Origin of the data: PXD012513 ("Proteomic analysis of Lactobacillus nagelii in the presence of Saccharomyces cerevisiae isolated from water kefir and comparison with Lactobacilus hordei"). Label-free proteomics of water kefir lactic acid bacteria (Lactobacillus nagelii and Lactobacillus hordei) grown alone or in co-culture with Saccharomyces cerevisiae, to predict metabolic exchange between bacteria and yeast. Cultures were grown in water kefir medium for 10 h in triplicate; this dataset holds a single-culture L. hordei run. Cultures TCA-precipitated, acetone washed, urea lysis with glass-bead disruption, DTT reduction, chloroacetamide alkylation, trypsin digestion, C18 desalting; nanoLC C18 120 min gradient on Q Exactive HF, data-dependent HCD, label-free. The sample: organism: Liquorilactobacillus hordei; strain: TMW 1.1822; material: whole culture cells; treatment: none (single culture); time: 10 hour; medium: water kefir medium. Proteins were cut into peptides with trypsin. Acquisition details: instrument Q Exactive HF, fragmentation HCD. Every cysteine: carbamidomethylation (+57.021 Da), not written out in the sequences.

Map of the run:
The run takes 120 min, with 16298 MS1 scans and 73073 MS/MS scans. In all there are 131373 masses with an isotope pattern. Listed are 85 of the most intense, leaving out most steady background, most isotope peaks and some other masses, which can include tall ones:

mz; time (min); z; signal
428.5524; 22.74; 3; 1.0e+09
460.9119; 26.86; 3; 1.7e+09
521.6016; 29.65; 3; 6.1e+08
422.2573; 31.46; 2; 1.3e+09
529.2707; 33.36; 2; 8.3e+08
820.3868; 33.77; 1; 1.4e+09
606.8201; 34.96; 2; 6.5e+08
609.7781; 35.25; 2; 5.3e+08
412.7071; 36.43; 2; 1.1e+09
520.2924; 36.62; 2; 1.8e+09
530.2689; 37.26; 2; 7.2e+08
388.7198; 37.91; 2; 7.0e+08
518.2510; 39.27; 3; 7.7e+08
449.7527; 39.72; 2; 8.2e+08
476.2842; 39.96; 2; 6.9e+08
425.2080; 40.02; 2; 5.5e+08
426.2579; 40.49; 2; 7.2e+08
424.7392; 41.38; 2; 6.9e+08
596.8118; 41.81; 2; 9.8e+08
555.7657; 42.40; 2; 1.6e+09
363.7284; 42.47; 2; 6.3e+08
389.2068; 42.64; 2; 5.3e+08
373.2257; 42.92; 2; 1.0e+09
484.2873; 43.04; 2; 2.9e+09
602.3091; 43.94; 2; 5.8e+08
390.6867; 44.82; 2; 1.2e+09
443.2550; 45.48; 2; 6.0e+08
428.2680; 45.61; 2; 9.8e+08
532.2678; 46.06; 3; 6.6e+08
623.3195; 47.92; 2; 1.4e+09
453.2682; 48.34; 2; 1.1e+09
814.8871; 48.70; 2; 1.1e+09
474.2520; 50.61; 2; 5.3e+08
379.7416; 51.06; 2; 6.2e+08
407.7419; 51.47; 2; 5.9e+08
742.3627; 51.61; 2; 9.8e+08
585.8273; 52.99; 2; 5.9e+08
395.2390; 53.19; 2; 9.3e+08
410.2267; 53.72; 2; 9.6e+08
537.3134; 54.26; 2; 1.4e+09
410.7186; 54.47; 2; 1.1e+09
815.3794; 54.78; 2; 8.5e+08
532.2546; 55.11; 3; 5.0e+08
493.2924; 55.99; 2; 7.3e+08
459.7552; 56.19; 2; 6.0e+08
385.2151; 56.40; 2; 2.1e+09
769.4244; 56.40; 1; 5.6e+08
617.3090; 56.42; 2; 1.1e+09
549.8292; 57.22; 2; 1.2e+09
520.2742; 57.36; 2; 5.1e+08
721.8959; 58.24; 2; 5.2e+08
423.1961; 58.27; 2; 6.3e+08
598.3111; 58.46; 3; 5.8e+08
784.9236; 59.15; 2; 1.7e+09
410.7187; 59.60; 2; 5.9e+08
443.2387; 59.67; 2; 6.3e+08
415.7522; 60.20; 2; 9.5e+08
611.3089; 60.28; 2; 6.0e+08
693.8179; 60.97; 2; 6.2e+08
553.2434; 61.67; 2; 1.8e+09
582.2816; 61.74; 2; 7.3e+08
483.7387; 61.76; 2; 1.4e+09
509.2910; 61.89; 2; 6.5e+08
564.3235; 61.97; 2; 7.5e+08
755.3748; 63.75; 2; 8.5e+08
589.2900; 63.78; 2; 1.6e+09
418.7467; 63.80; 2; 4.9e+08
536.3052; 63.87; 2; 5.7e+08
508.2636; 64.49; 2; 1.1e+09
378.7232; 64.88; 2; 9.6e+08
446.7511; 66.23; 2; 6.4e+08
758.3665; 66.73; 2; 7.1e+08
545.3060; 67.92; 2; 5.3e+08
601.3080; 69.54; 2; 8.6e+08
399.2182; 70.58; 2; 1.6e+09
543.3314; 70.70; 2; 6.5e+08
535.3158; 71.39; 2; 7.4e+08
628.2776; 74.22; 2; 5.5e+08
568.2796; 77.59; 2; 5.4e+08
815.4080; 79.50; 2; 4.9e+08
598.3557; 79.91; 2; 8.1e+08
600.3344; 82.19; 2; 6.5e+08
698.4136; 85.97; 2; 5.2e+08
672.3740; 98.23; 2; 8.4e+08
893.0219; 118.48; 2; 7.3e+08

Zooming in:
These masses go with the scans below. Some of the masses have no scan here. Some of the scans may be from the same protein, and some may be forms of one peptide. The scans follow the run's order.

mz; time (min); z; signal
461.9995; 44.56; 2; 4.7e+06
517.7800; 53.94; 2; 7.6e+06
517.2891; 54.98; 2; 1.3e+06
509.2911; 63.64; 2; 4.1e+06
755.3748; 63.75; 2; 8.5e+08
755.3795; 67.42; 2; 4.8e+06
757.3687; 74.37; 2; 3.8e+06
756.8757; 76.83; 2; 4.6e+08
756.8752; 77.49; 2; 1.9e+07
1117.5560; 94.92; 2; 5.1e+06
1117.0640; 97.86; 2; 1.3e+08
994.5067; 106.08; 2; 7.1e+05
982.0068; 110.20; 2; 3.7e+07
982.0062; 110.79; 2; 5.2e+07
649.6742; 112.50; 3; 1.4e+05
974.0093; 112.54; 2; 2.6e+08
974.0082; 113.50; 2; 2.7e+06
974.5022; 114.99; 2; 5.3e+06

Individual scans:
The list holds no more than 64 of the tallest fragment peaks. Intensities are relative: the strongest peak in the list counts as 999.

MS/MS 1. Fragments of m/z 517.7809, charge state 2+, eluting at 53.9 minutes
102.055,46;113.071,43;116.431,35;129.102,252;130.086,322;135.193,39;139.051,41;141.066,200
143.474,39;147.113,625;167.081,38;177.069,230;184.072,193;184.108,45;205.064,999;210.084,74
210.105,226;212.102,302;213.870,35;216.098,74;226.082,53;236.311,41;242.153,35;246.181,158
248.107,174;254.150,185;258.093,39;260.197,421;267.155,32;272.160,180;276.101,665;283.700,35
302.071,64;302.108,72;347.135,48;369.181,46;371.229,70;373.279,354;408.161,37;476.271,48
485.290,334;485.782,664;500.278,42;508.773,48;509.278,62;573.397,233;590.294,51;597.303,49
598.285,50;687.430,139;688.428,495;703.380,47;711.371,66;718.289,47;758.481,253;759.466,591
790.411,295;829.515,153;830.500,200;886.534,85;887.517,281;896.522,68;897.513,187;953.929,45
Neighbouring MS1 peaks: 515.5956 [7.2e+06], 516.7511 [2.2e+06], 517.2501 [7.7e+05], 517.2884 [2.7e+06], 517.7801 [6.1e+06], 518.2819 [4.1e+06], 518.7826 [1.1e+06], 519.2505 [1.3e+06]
Ions assigned:
- y1-H2O, 129.102
- y1-NH3, 130.086
- b2-CH4SO, 141.066
- y1, 147.113
- a2, 177.069
- b2, 205.064
- b3-CH4SO, 212.102
- a3, 248.107
- b3-H2O, 258.093
- y2, 260.197
- b3, 276.101
- b4, 347.135
- y7-H2O^2, 371.229
- y3, 373.279
- precursor-CH4SO^2, 485.782
- precursor-H2O^2, 508.773
- y5, 573.397
- b7-CH4SO, 598.285
- y6, 688.428
- b8-CH4SO, 711.371
- y7, 759.466
- y8, 830.500
- y9, 887.517
Assignment: M[+15.9949]GAAN[+0.9840]SILIK
How sure: near certain, 99%
From: Enolase (eno, A0A3S6QN75, Liquorilactobacillus hordei)

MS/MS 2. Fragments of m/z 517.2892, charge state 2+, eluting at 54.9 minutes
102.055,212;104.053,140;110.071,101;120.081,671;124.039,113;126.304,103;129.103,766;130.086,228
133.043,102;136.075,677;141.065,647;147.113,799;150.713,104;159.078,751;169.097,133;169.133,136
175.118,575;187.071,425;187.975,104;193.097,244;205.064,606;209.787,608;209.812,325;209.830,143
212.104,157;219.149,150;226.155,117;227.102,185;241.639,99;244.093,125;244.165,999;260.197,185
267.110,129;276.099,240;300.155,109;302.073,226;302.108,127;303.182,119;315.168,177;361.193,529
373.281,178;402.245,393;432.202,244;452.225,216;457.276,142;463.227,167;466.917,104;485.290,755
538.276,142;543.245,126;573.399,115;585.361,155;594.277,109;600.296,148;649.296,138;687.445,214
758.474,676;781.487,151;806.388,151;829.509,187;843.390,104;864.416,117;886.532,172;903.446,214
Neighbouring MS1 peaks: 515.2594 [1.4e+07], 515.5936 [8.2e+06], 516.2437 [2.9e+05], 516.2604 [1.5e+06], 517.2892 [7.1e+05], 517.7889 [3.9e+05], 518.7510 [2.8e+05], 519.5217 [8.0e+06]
Compared with scan 1, this peptide measures about 0.98 Da lighter. Recurring here: scan 1's b2, b3, y1, y2, y3 and y5. Moved by the same mass: that scan's y6 to 687.445, y7 to 758.474, y8 to 829.509, y9 to 886.532.
Ions assigned:
- imm. M, 104.053
- y1-H2O, 129.103
- y1-NH3, 130.086
- b2-CH4SO, 141.065
- y1, 147.113
- b2, 205.064
- b3-CH4SO, 212.104
- y2, 260.197
- b3, 276.099
- int NSI, 315.168
- y3, 373.281
- precursor-CH4SO^2, 485.290
- y5, 573.399
- y6, 687.445
- y7, 758.474
- y8, 829.509
- y9, 886.532
Assignment: M[+15.9949]GAANSILIK
How sure: near certain, 99%
From: Enolase (eno, A0A3S6QN75, Liquorilactobacillus hordei)

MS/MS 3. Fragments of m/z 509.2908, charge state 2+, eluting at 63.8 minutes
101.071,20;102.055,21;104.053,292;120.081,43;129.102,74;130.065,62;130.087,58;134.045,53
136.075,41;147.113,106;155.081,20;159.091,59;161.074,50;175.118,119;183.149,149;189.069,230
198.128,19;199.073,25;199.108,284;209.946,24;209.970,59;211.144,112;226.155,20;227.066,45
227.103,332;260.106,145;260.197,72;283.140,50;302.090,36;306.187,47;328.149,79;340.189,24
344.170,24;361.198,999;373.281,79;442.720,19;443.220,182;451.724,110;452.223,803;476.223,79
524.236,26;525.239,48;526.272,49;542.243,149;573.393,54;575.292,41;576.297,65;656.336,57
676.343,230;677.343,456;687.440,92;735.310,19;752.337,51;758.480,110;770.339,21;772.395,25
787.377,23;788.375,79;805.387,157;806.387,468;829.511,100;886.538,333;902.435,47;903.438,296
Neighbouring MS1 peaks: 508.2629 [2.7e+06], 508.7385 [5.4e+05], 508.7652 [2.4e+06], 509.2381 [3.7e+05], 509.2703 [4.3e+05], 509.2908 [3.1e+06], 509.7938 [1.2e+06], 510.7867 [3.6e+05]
Relative to scan 2, this peptide measures about 16.00 Da lighter. The peaks in common include scan 2's y1, y2, y3, y5, y6, y7, y8 and y9. Shifted by that mass: that scan's b2 to 189.069, b3 to 260.106.
Ions assigned:
- imm. M, 104.053
- y1-H2O, 129.102
- y1-NH3, 130.087
- y1, 147.113
- a2, 161.074
- b2, 189.069
- b3, 260.106
- y2, 260.197
- y3, 373.281
- y5, 573.393
- y6, 687.440
- y7, 758.480
- y8, 829.511
- y9, 886.538
Assignment: MGAANSILIK
How sure: near certain, 99%
From: Enolase (eno, A0A3S6QN75, Liquorilactobacillus hordei)

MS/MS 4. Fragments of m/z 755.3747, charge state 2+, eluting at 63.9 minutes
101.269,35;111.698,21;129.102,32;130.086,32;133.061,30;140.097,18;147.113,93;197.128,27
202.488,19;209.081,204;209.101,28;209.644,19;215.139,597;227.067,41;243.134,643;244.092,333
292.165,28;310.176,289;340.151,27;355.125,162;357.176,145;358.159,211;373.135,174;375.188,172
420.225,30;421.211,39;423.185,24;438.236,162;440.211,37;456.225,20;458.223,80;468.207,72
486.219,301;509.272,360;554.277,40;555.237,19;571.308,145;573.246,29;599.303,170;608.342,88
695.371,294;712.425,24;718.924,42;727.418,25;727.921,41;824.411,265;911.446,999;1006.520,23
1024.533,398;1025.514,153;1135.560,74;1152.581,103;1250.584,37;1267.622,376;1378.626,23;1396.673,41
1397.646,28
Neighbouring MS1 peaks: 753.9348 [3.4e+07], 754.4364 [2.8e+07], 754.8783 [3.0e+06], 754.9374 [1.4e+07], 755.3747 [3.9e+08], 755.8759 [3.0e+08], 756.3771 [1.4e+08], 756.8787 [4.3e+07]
Ions assigned:
- y1-H2O, 129.102
- y1-NH3, 130.086
- y1, 147.113
- a2, 215.139
- b2, 243.134
- int DQ, 244.092
- y2-H2O, 292.165
- y2, 310.176
- b3-H2O, 340.151
- int EDQ-H2O, 355.125
- int DQL, 357.176
- b3, 358.159
- int EDQ, 373.135
- y3-H2O, 420.225
- y3-NH3, 421.211
- y3, 438.236
- y8^2, 456.225
- a4, 458.223
- b4-H2O, 468.207
- b4, 486.219
- y4, 509.272
- a5, 571.308
- b5, 599.303
- y5, 608.342
- y6, 695.371
- y7, 824.411
- y8, 911.446
- y9-H2O, 1006.520
- y9, 1024.533
- y10-NH3, 1135.560
- y10, 1152.581
- y11-NH3, 1250.584
- y11, 1267.622
- y12, 1396.673
Assignment: IEDQLSESVAQYK
How sure: near certain, 99%
From: Enolase (eno, A0A3S6QN75, Liquorilactobacillus hordei)

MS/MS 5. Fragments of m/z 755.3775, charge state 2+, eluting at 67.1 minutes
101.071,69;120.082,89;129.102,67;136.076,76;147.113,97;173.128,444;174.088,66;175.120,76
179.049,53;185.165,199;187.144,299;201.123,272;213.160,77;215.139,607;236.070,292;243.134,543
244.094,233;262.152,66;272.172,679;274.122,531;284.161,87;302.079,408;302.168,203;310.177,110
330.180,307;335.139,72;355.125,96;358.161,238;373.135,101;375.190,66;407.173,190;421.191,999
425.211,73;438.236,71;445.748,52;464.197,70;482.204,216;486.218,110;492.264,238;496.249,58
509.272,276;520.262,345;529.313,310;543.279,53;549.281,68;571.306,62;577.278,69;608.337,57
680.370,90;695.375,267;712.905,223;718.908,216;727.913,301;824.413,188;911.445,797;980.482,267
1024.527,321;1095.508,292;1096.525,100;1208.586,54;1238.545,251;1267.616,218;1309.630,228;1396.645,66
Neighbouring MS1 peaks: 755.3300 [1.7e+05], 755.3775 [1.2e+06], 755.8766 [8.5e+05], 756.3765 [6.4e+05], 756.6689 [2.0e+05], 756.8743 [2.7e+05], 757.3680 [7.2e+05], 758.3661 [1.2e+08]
The same precursor as scan 4, but 3 min later. Recurring here: scan 4's y4, y5, y6, y7, y8, y9, y11 and y12.
Ions assigned:
- imm. Q, 101.071
- y1-H2O, 129.102
- imm. Y, 136.076
- y1, 147.113
- a2, 215.139
- b2, 243.134
- y2, 310.177
- int EDQ-H2O, 355.125
- b3, 358.161
- int EDQ, 373.135
- y3, 438.236
- b4, 486.218
- y4, 509.272
- y5, 608.337
- y6, 695.375
- y7, 824.413
- y8, 911.445
- y9, 1024.527
- y11, 1267.616
- y12, 1396.645
Assignment: IEDQLSESVAQYK
How sure: near certain, 99%
From: Enolase (eno, A0A3S6QN75, Liquorilactobacillus hordei)

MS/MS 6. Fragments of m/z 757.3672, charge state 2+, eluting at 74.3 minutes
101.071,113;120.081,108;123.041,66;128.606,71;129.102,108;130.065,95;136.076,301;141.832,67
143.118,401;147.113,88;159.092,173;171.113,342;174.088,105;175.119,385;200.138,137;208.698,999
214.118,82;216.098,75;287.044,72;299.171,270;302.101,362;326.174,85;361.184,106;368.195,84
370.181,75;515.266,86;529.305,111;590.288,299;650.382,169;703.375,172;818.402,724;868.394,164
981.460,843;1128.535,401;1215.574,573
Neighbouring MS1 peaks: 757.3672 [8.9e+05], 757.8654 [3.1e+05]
Ions assigned:
- imm. Q, 101.071
- imm. F, 120.081
- imm. Y, 136.076
- a2, 143.118
- b2, 171.113
- y1, 175.119
- int QS, 216.098
- b3, 299.171
- b4-H2O, 368.195
- b5-H2O, 515.266
- y5, 590.288
- y6, 703.375
- y7, 818.402
- y8, 981.460
- y9, 1128.535
- y10, 1215.574
Assignment: GIQSFYN[+0.9840]LSEQAR
How sure: near certain, 99%
From: Enolase (eno, A0A3S6QN75, Liquorilactobacillus hordei)

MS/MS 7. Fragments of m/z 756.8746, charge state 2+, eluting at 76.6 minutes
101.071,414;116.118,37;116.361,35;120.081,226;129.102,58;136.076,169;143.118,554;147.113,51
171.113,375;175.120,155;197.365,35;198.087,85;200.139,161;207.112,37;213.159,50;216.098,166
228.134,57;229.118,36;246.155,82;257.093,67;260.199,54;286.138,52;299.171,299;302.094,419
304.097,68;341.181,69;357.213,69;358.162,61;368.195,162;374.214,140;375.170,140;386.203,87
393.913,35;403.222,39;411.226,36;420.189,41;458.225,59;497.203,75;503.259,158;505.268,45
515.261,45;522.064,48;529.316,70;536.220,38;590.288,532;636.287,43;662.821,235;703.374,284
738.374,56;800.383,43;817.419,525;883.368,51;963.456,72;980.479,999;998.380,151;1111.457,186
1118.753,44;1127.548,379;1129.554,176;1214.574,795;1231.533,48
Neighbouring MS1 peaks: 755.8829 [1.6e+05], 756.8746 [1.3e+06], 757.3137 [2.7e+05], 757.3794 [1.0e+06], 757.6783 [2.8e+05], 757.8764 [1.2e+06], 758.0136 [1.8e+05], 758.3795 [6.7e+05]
Relative to scan 6, the neutral mass is about 0.99 Da lighter. Recurring here: that scan's b2, b3, y1, y5 and y6. Shifted by that mass: scan 6's y7 to 817.419, y8 to 980.479, y9 to 1127.548, y10 to 1214.574.
Ions assigned:
- imm. Q, 101.071
- imm. F, 120.081
- imm. Y, 136.076
- a2, 143.118
- b2, 171.113
- y1, 175.120
- int QS-H2O, 198.087
- int NL-CO, 200.139
- int QS, 216.098
- int NL, 228.134
- y2, 246.155
- b3, 299.171
- b4-H2O, 368.195
- y3, 374.214
- b4, 386.203
- int LSEQ, 458.225
- y4, 503.259
- b5-H2O, 515.261
- y5, 590.288
- y11-H2O^2, 662.821
- y6, 703.374
- y7-NH3, 800.383
- y7, 817.419
- y8-NH3, 963.456
- y8, 980.479
- y9, 1127.548
- y10, 1214.574
Assignment: GIQSFYNLSEQAR
How sure: near certain, 99%
From: Enolase (eno, A0A3S6QN75, Liquorilactobacillus hordei)

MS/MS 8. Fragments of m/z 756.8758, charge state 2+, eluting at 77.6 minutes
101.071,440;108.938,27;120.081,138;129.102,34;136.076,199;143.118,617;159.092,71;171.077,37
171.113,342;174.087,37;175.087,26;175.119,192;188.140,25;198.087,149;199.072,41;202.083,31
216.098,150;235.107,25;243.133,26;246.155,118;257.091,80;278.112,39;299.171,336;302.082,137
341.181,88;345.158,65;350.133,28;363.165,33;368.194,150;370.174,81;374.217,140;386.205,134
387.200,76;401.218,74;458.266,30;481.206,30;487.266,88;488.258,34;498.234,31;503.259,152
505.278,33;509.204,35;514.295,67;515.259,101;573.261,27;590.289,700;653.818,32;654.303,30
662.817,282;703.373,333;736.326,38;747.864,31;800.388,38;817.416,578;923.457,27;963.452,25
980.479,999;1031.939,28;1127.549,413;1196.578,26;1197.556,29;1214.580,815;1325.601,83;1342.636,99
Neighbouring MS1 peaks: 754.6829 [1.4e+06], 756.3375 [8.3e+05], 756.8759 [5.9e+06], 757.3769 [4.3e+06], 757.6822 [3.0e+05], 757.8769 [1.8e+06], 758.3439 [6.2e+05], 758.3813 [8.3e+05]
Same precursor as scan 7. Shared peaks include that scan's y3, y4, y5, y6, y7, y8, y9 and y10.
Ions assigned:
- imm. Q, 101.071
- imm. F, 120.081
- imm. Y, 136.076
- a2, 143.118
- b2, 171.113
- y1, 175.119
- int QS-H2O, 198.087
- int QS, 216.098
- int SF, 235.107
- y2, 246.155
- int YN, 278.112
- b3, 299.171
- int QSF-H2O, 345.158
- int QSF, 363.165
- b4-H2O, 368.194
- y3, 374.217
- b4, 386.205
- y4, 503.259
- b5-H2O, 515.259
- y5-NH3, 573.261
- y5, 590.289
- y11-H2O^2, 662.817
- y6, 703.373
- precursor-H2O^2, 747.864
- y7-NH3, 800.388
- y7, 817.416
- b8, 923.457
- y8-NH3, 963.452
- y8, 980.479
- y9, 1127.549
- y10-H2O, 1196.578
- y10-NH3, 1197.556
- y10, 1214.580
- y11-NH3, 1325.601
- y11, 1342.636
Assignment: GIQSFYNLSEQAR
How sure: near certain, 99%
From: Enolase (eno, A0A3S6QN75, Liquorilactobacillus hordei)

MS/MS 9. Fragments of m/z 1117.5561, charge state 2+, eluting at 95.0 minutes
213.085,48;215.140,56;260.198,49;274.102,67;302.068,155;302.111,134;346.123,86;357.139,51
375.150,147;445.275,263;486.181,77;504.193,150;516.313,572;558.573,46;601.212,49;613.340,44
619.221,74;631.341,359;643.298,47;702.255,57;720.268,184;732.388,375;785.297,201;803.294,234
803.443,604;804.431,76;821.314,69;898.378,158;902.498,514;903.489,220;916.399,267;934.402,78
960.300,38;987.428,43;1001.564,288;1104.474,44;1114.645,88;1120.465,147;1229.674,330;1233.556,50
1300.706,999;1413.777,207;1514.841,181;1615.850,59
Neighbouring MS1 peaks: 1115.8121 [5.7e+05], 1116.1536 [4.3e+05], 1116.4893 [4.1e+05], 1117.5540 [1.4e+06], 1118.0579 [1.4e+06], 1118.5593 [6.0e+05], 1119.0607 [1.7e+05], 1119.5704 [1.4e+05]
Ions assigned:
- int TI, 215.140
- y2, 260.198
- b3, 274.102
- int TED, 346.123
- b4-H2O, 357.139
- b4, 375.150
- y4, 445.275
- b5-H2O, 486.181
- b5, 504.193
- y5, 516.313
- b6-H2O, 601.212
- b6, 619.221
- y6, 631.341
- b7-H2O, 702.255
- b7, 720.268
- y7, 732.388
- b8, 821.314
- y9, 902.498
- b9-H2O, 916.399
- b9, 934.402
- b10-H2O, 987.428
- y10, 1001.564
- y11, 1114.645
- b11, 1120.465
- y12, 1229.674
- b12, 1233.556
- y13, 1300.706
- y15, 1514.841
Assignment: SGETEDTTIADLVVATN[+0.9840]AGQIK
How sure: near certain, 99%
From: Enolase (eno, A0A3S6QN75, Liquorilactobacillus hordei)

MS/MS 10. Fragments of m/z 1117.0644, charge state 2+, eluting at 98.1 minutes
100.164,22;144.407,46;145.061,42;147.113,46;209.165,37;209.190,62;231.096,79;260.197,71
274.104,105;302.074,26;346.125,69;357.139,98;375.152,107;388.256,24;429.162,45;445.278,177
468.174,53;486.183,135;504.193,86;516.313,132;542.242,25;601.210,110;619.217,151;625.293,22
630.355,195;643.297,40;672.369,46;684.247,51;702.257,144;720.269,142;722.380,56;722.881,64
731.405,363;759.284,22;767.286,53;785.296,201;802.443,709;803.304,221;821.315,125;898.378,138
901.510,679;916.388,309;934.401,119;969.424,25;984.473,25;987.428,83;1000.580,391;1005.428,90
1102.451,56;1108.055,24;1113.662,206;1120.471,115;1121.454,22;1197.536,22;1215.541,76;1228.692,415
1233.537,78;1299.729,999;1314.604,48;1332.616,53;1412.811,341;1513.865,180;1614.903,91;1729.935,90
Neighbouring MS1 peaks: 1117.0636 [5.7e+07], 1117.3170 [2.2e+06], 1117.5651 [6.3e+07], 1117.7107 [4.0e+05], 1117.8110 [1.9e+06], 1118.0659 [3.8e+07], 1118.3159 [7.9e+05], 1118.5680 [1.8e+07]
Compared with scan 9, the neutral mass is about 0.98 Da lighter. Recurring here: scan 9's b6, b7, b8, b9, b11, y2, y4 and y5. Moved by the same mass: scan 9's y6 to 630.355, y7 to 731.405, y9 to 901.510, y10 to 1000.580, y11 to 1113.662.
Ions assigned:
- b2, 145.061
- y1, 147.113
- int ET, 231.096
- y2, 260.197
- b3, 274.104
- int TED, 346.125
- b4-H2O, 357.139
- b4, 375.152
- y3, 388.256
- y4, 445.278
- b5-H2O, 486.183
- b5, 504.193
- y5, 516.313
- b6-H2O, 601.210
- b6, 619.217
- y6, 630.355
- b7-H2O, 702.257
- b7, 720.269
- y7, 731.405
- y8, 802.443
- b8-H2O, 803.304
- b8, 821.315
- y9, 901.510
- b9-H2O, 916.388
- b9, 934.401
- b10-H2O, 987.428
- y10, 1000.580
- b11-H2O, 1102.451
- precursor-H2O^2, 1108.055
- y11, 1113.662
- b11, 1120.471
- b12-H2O, 1215.541
- y12, 1228.692
- y13, 1299.729
- b13-H2O, 1314.604
- b13, 1332.616
- y14, 1412.811
- y15, 1513.865
- y16, 1614.903
- y17, 1729.935
Assignment: SGETEDTTIADLVVATNAGQIK
How sure: near certain, 99%
From: Enolase (eno, A0A3S6QN75, Liquorilactobacillus hordei)

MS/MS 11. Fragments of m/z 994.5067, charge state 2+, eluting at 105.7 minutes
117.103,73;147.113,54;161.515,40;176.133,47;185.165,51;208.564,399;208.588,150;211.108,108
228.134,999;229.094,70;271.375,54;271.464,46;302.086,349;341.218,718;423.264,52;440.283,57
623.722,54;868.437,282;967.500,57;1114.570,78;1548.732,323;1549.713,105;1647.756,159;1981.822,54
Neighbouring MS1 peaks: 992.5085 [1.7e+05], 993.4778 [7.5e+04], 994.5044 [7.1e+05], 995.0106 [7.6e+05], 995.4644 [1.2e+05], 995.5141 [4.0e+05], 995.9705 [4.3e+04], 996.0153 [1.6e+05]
Ions assigned:
- y1, 147.113
- b2-NH3, 211.108
- b2, 228.134
- b3, 341.218
- y3, 423.264
- b4, 440.283
- y7, 868.437
- y8, 967.500
- y9, 1114.570
- y13, 1548.732
Assignment: VQLVGDDFFVTNTEYLK
How sure: near certain, 99%
From: Enolase (eno, A0A3S6QN75, Liquorilactobacillus hordei)

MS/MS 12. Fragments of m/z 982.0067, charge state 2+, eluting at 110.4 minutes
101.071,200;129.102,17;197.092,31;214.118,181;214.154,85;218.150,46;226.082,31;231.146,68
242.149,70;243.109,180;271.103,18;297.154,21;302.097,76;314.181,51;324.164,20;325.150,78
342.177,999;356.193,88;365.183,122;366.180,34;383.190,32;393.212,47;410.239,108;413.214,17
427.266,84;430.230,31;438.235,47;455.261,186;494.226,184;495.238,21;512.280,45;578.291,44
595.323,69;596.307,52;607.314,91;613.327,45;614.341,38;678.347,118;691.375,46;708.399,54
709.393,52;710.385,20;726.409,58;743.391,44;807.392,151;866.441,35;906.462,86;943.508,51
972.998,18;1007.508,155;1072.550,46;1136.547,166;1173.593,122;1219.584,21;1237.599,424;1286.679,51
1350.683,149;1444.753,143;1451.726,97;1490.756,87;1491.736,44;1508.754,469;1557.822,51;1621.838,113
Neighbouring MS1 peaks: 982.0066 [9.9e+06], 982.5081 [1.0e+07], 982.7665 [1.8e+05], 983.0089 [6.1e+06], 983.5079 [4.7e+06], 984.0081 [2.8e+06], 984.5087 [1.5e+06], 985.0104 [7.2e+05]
Ions assigned:
- imm. Q, 101.071
- y1-H2O, 129.102
- b2-NH3, 197.092
- b2, 214.118
- int QI-CO, 214.154
- y2, 218.150
- int QI, 242.149
- int NQ, 243.109
- a3, 314.181
- b3-H2O, 324.164
- b3-NH3, 325.150
- b3, 342.177
- int NQI, 356.193
- y3, 365.183
- int NQIG, 413.214
- a4, 427.266
- y4-CH4SO, 430.230
- b4-NH3, 438.235
- b4, 455.261
- y4, 494.226
- b5, 512.280
- b6-H2O, 595.323
- b6-NH3, 596.307
- y5, 607.314
- b6, 613.327
- y6, 678.347
- b7-H2O, 708.399
- b7-NH3, 709.393
- b7, 726.409
- y7-CH4SO, 743.391
- y7, 807.392
- y16-H2O^2, 866.441
- y8, 906.462
- y9-CH4SO, 943.508
- precursor-H2O^2, 972.998
- y9, 1007.508
- y10-CH4SO, 1072.550
- y10, 1136.547
- y11-CH4SO, 1173.593
- y11-H2O, 1219.584
- y11, 1237.599
- y12-CH4SO, 1286.679
- y12, 1350.683
- y14-CH4SO, 1444.753
- y13, 1451.726
- y14-H2O, 1490.756
- y14-NH3, 1491.736
- y14, 1508.754
- y15, 1621.838
Assignment: VNQIGTLTETVEAIEM[+15.9949]AK
How sure: near certain, 99%
From: Enolase (eno, A0A3S6QN75, Liquorilactobacillus hordei)

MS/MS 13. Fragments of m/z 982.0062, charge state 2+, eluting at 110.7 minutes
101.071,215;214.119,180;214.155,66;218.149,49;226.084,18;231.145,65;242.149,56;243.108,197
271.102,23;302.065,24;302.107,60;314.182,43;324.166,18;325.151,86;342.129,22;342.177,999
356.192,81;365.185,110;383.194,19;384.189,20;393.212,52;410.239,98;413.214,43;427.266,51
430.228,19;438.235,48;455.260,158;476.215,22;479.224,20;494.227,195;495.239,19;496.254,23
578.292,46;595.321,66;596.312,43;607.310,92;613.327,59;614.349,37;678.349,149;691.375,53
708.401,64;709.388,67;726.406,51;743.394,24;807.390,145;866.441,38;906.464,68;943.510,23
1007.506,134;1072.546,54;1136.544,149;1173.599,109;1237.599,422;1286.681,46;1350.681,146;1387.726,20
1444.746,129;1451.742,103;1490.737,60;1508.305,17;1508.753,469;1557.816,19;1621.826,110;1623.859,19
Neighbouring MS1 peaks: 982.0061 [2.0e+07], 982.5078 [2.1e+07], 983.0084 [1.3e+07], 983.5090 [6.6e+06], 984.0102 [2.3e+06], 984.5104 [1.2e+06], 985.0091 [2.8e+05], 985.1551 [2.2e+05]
Same precursor as scan 12 and at about the same time. The peaks in common include scan 12's y8, y9, y10, y11, y12, y13, y14 and y15.
Ions assigned:
- imm. Q, 101.071
- b2, 214.119
- int QI-CO, 214.155
- y2, 218.149
- int QI, 242.149
- int NQ, 243.108
- a3, 314.182
- b3-H2O, 324.166
- b3-NH3, 325.151
- b3, 342.177
- int NQI, 356.192
- y3, 365.185
- int NQIG, 413.214
- a4, 427.266
- y4-CH4SO, 430.228
- b4-NH3, 438.235
- b4, 455.260
- y4-H2O, 476.215
- y4, 494.227
- b6-H2O, 595.321
- y5, 607.310
- b6, 613.327
- y6-CH4SO, 614.349
- y6, 678.349
- b7-H2O, 708.401
- b7-NH3, 709.388
- b7, 726.406
- y7-CH4SO, 743.394
- y7, 807.390
- y16-H2O^2, 866.441
- y8, 906.464
- y9-CH4SO, 943.510
- y9, 1007.506
- y10-CH4SO, 1072.546
- y10, 1136.544
- y11-CH4SO, 1173.599
- y11, 1237.599
- y12-CH4SO, 1286.681
- y12, 1350.681
- y13-CH4SO, 1387.726
- y14-CH4SO, 1444.746
- y13, 1451.742
- y14-H2O, 1490.737
- y14, 1508.753
- y15, 1621.826
Assignment: VNQIGTLTETVEAIEM[+15.9949]AK
How sure: near certain, 99%
From: Enolase (eno, A0A3S6QN75, Liquorilactobacillus hordei)

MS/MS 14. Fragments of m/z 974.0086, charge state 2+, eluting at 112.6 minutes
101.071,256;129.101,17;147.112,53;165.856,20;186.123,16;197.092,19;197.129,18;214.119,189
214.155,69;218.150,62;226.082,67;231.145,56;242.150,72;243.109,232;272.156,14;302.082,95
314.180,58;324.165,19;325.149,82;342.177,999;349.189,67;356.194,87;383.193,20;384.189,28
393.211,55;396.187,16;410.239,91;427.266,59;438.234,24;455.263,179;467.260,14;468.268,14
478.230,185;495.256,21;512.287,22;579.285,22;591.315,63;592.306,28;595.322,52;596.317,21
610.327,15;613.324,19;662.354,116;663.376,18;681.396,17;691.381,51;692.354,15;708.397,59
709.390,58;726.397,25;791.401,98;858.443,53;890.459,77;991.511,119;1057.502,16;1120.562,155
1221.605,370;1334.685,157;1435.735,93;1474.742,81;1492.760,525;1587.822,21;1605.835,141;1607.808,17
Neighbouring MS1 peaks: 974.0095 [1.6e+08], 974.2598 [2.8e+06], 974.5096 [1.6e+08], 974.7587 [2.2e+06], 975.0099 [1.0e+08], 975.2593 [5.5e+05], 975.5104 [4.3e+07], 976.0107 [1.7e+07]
Against scan 13, this peptide measures about 16.00 Da lighter. Recurring here: scan 13's b2, b3, b4, b6 and y2. Moved by the same mass: that scan's y3 to 349.189, y4 to 478.230, y5 to 591.315, y6 to 662.354, y7 to 791.401.
Ions assigned:
- imm. Q, 101.071
- y1-H2O, 129.101
- y1, 147.112
- a2, 186.123
- b2-NH3, 197.092
- b2, 214.119
- int QI-CO, 214.155
- y2, 218.150
- int QI, 242.150
- int NQ, 243.109
- a3, 314.180
- b3-H2O, 324.165
- b3-NH3, 325.149
- b3, 342.177
- y3, 349.189
- int NQI, 356.194
- a4, 427.266
- b4-NH3, 438.234
- b4, 455.263
- y4, 478.230
- b5-NH3, 495.256
- b5, 512.287
- y5, 591.315
- b6-H2O, 595.322
- b6, 613.324
- y6, 662.354
- b7-H2O, 708.397
- b7-NH3, 709.390
- y7, 791.401
- y16-H2O^2, 858.443
- y8, 890.459
- y9, 991.511
- y10, 1120.562
- y11, 1221.605
- y12, 1334.685
- y13, 1435.735
- y14-H2O, 1474.742
- y14, 1492.760
- y15-H2O, 1587.822
- y15, 1605.835
Assignment: VNQIGTLTETVEAIEMAK
How sure: near certain, 99%
From: Enolase (eno, A0A3S6QN75, Liquorilactobacillus hordei)

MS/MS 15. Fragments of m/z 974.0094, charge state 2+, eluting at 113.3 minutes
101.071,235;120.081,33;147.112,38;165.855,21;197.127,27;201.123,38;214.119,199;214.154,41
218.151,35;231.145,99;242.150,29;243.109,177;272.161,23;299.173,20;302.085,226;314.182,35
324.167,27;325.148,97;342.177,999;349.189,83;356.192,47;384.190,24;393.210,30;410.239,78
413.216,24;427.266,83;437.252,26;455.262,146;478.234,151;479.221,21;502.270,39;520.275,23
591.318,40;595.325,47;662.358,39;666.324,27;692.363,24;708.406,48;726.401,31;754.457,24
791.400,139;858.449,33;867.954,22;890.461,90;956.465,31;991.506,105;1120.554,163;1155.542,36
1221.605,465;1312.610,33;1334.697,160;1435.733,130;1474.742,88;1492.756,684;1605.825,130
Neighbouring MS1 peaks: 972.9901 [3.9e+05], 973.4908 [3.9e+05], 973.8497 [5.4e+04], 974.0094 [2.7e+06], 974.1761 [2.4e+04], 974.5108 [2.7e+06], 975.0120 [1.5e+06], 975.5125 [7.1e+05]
The same precursor as scan 14. Recurring here: scan 14's y8, y9, y10, y11, y12, y13, y14 and y15.
Ions assigned:
- imm. Q, 101.071
- y1, 147.112
- y2-NH3, 201.123
- b2, 214.119
- int QI-CO, 214.154
- y2, 218.151
- int QI, 242.150
- int NQ, 243.109
- int IGT, 272.161
- int QIG, 299.173
- a3, 314.182
- b3-H2O, 324.167
- b3-NH3, 325.148
- b3, 342.177
- y3, 349.189
- int NQI, 356.192
- int NQIG, 413.216
- a4, 427.266
- b4-H2O, 437.252
- b4, 455.262
- y4, 478.234
- y5, 591.318
- b6-H2O, 595.325
- y6, 662.358
- b7-H2O, 708.406
- b7, 726.401
- y7, 791.400
- y16-H2O^2, 858.449
- y8, 890.461
- y9, 991.506
- y10, 1120.554
- y11, 1221.605
- y12, 1334.697
- y13, 1435.733
- y14-H2O, 1474.742
- y14, 1492.756
- y15, 1605.825
Assignment: VNQIGTLTETVEAIEMAK
How sure: near certain, 99%
From: Enolase (eno, A0A3S6QN75, Liquorilactobacillus hordei)

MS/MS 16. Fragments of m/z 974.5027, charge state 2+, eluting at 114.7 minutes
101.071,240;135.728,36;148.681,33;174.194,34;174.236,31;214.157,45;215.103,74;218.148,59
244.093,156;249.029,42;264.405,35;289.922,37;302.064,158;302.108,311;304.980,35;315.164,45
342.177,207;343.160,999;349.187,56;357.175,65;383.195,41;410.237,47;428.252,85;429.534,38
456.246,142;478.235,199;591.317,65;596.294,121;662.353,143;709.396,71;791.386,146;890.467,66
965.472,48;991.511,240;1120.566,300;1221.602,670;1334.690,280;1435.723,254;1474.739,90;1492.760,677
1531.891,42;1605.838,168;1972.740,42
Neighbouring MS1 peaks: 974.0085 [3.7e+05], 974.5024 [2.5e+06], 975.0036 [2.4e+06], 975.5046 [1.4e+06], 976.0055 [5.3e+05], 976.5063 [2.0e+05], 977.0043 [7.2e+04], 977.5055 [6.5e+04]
Relative to scan 15, the neutral mass is about 0.99 Da heavier. Recurring here: that scan's y8, y9, y10, y11, y12, y13, y14 and y15. Moved by the same mass: that scan's b2 to 215.103, b3 to 343.160, b4 to 456.246.
Ions assigned:
- imm. Q, 101.071
- b2, 215.103
- y2, 218.148
- int N[+0.9840]Q, 244.093
- a3, 315.164
- b3, 343.160
- y3, 349.187
- int N[+0.9840]QI, 357.175
- a4, 428.252
- b4, 456.246
- y4, 478.235
- y5, 591.317
- b6-H2O, 596.294
- y6, 662.353
- b7-H2O, 709.396
- y7, 791.386
- y8, 890.467
- y9, 991.511
- y10, 1120.566
- y11, 1221.602
- y12, 1334.690
- y13, 1435.723
- y14-H2O, 1474.739
- y14, 1492.760
- y15, 1605.838
Assignment: VN[+0.9840]QIGTLTETVEAIEMAK
How sure: very likely, 95%
From: Enolase (eno, A0A3S6QN75, Liquorilactobacillus hordei)

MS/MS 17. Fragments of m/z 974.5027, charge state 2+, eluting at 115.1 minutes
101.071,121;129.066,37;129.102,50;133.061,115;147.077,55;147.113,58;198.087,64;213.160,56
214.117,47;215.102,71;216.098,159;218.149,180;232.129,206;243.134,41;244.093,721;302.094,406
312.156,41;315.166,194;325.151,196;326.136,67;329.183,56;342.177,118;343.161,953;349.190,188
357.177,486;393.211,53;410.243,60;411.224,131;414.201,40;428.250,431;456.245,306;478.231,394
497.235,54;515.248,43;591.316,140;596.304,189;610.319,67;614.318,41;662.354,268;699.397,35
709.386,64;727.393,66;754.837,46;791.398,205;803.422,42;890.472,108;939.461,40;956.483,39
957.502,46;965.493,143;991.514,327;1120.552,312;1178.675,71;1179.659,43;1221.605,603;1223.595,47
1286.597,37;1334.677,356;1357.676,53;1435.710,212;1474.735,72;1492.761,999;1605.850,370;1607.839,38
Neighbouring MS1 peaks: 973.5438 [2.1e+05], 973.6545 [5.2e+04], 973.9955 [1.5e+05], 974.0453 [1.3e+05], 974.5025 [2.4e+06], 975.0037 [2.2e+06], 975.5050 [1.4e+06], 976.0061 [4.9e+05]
Same precursor as scan 16 and at about the same time. Shared peaks include that scan's y8, y9, y10, y11, y12, y13, y14 and y15.
Ions assigned:
- imm. Q, 101.071
- y1-H2O, 129.102
- y1, 147.113
- b2, 215.102
- int N[+0.9840]Q-CO, 216.098
- y2, 218.149
- int IE, 243.134
- int N[+0.9840]Q, 244.093
- a3, 315.166
- b3-H2O, 325.151
- b3-NH3, 326.136
- b3, 343.161
- y3, 349.190
- int N[+0.9840]QI, 357.177
- int N[+0.9840]QIG, 414.201
- a4, 428.250
- b4, 456.245
- y4, 478.231
- y5, 591.316
- b6-H2O, 596.304
- b6, 614.318
- y6, 662.354
- b7-H2O, 709.386
- b7, 727.393
- y7, 791.398
- y15^2, 803.422
- y8, 890.472
- b9-H2O, 939.461
- b9, 957.502
- precursor-H2O^2, 965.493
- y9, 991.514
- y10, 1120.552
- y11, 1221.605
- y12, 1334.677
- b13, 1357.676
- y13, 1435.710
- y14-H2O, 1474.735
- y14, 1492.761
- y15, 1605.850
Assignment: VN[+0.9840]QIGTLTETVEAIEMAK
How sure: near certain, 98%
From: Enolase (eno, A0A3S6QN75, Liquorilactobacillus hordei)

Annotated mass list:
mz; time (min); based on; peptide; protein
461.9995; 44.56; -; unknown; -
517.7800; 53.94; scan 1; M[+15.9949]GAAN[+0.9840]SILIK; eno
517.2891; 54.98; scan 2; M[+15.9949]GAANSILIK; eno
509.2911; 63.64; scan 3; MGAANSILIK; eno
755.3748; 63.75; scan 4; IEDQLSESVAQYK; eno
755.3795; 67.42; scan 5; IEDQLSESVAQYK; eno
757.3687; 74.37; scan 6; GIQSFYN[+0.9840]LSEQAR; eno
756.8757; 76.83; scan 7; GIQSFYNLSEQAR; eno
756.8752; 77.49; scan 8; GIQSFYNLSEQAR; eno
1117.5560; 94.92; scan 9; SGETEDTTIADLVVATN[+0.9840]AGQIK; eno
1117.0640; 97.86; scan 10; SGETEDTTIADLVVATNAGQIK; eno
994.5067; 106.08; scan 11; VQLVGDDFFVTNTEYLK; eno
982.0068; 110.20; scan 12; VNQIGTLTETVEAIEM[+15.9949]AK; eno
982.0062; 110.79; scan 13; VNQIGTLTETVEAIEM[+15.9949]AK; eno
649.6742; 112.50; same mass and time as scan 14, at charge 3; VNQIGTLTETVEAIEMAK; eno
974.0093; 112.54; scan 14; VNQIGTLTETVEAIEMAK; eno
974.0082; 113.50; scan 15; VNQIGTLTETVEAIEMAK; eno
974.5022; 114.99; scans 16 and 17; VN[+0.9840]QIGTLTETVEAIEMAK; eno

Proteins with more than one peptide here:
- Scans 1, 2, 3, 4, 5, 6, 7, 8, 9, 10, 11, 12, 13, 14, 15, 16 and 17: 6 peptides of Enolase (eno, A0A3S6QN75, Liquorilactobacillus hordei). These scans cover residues 310-326, 331-358, 370-391 and 410-435 of its 441 residues.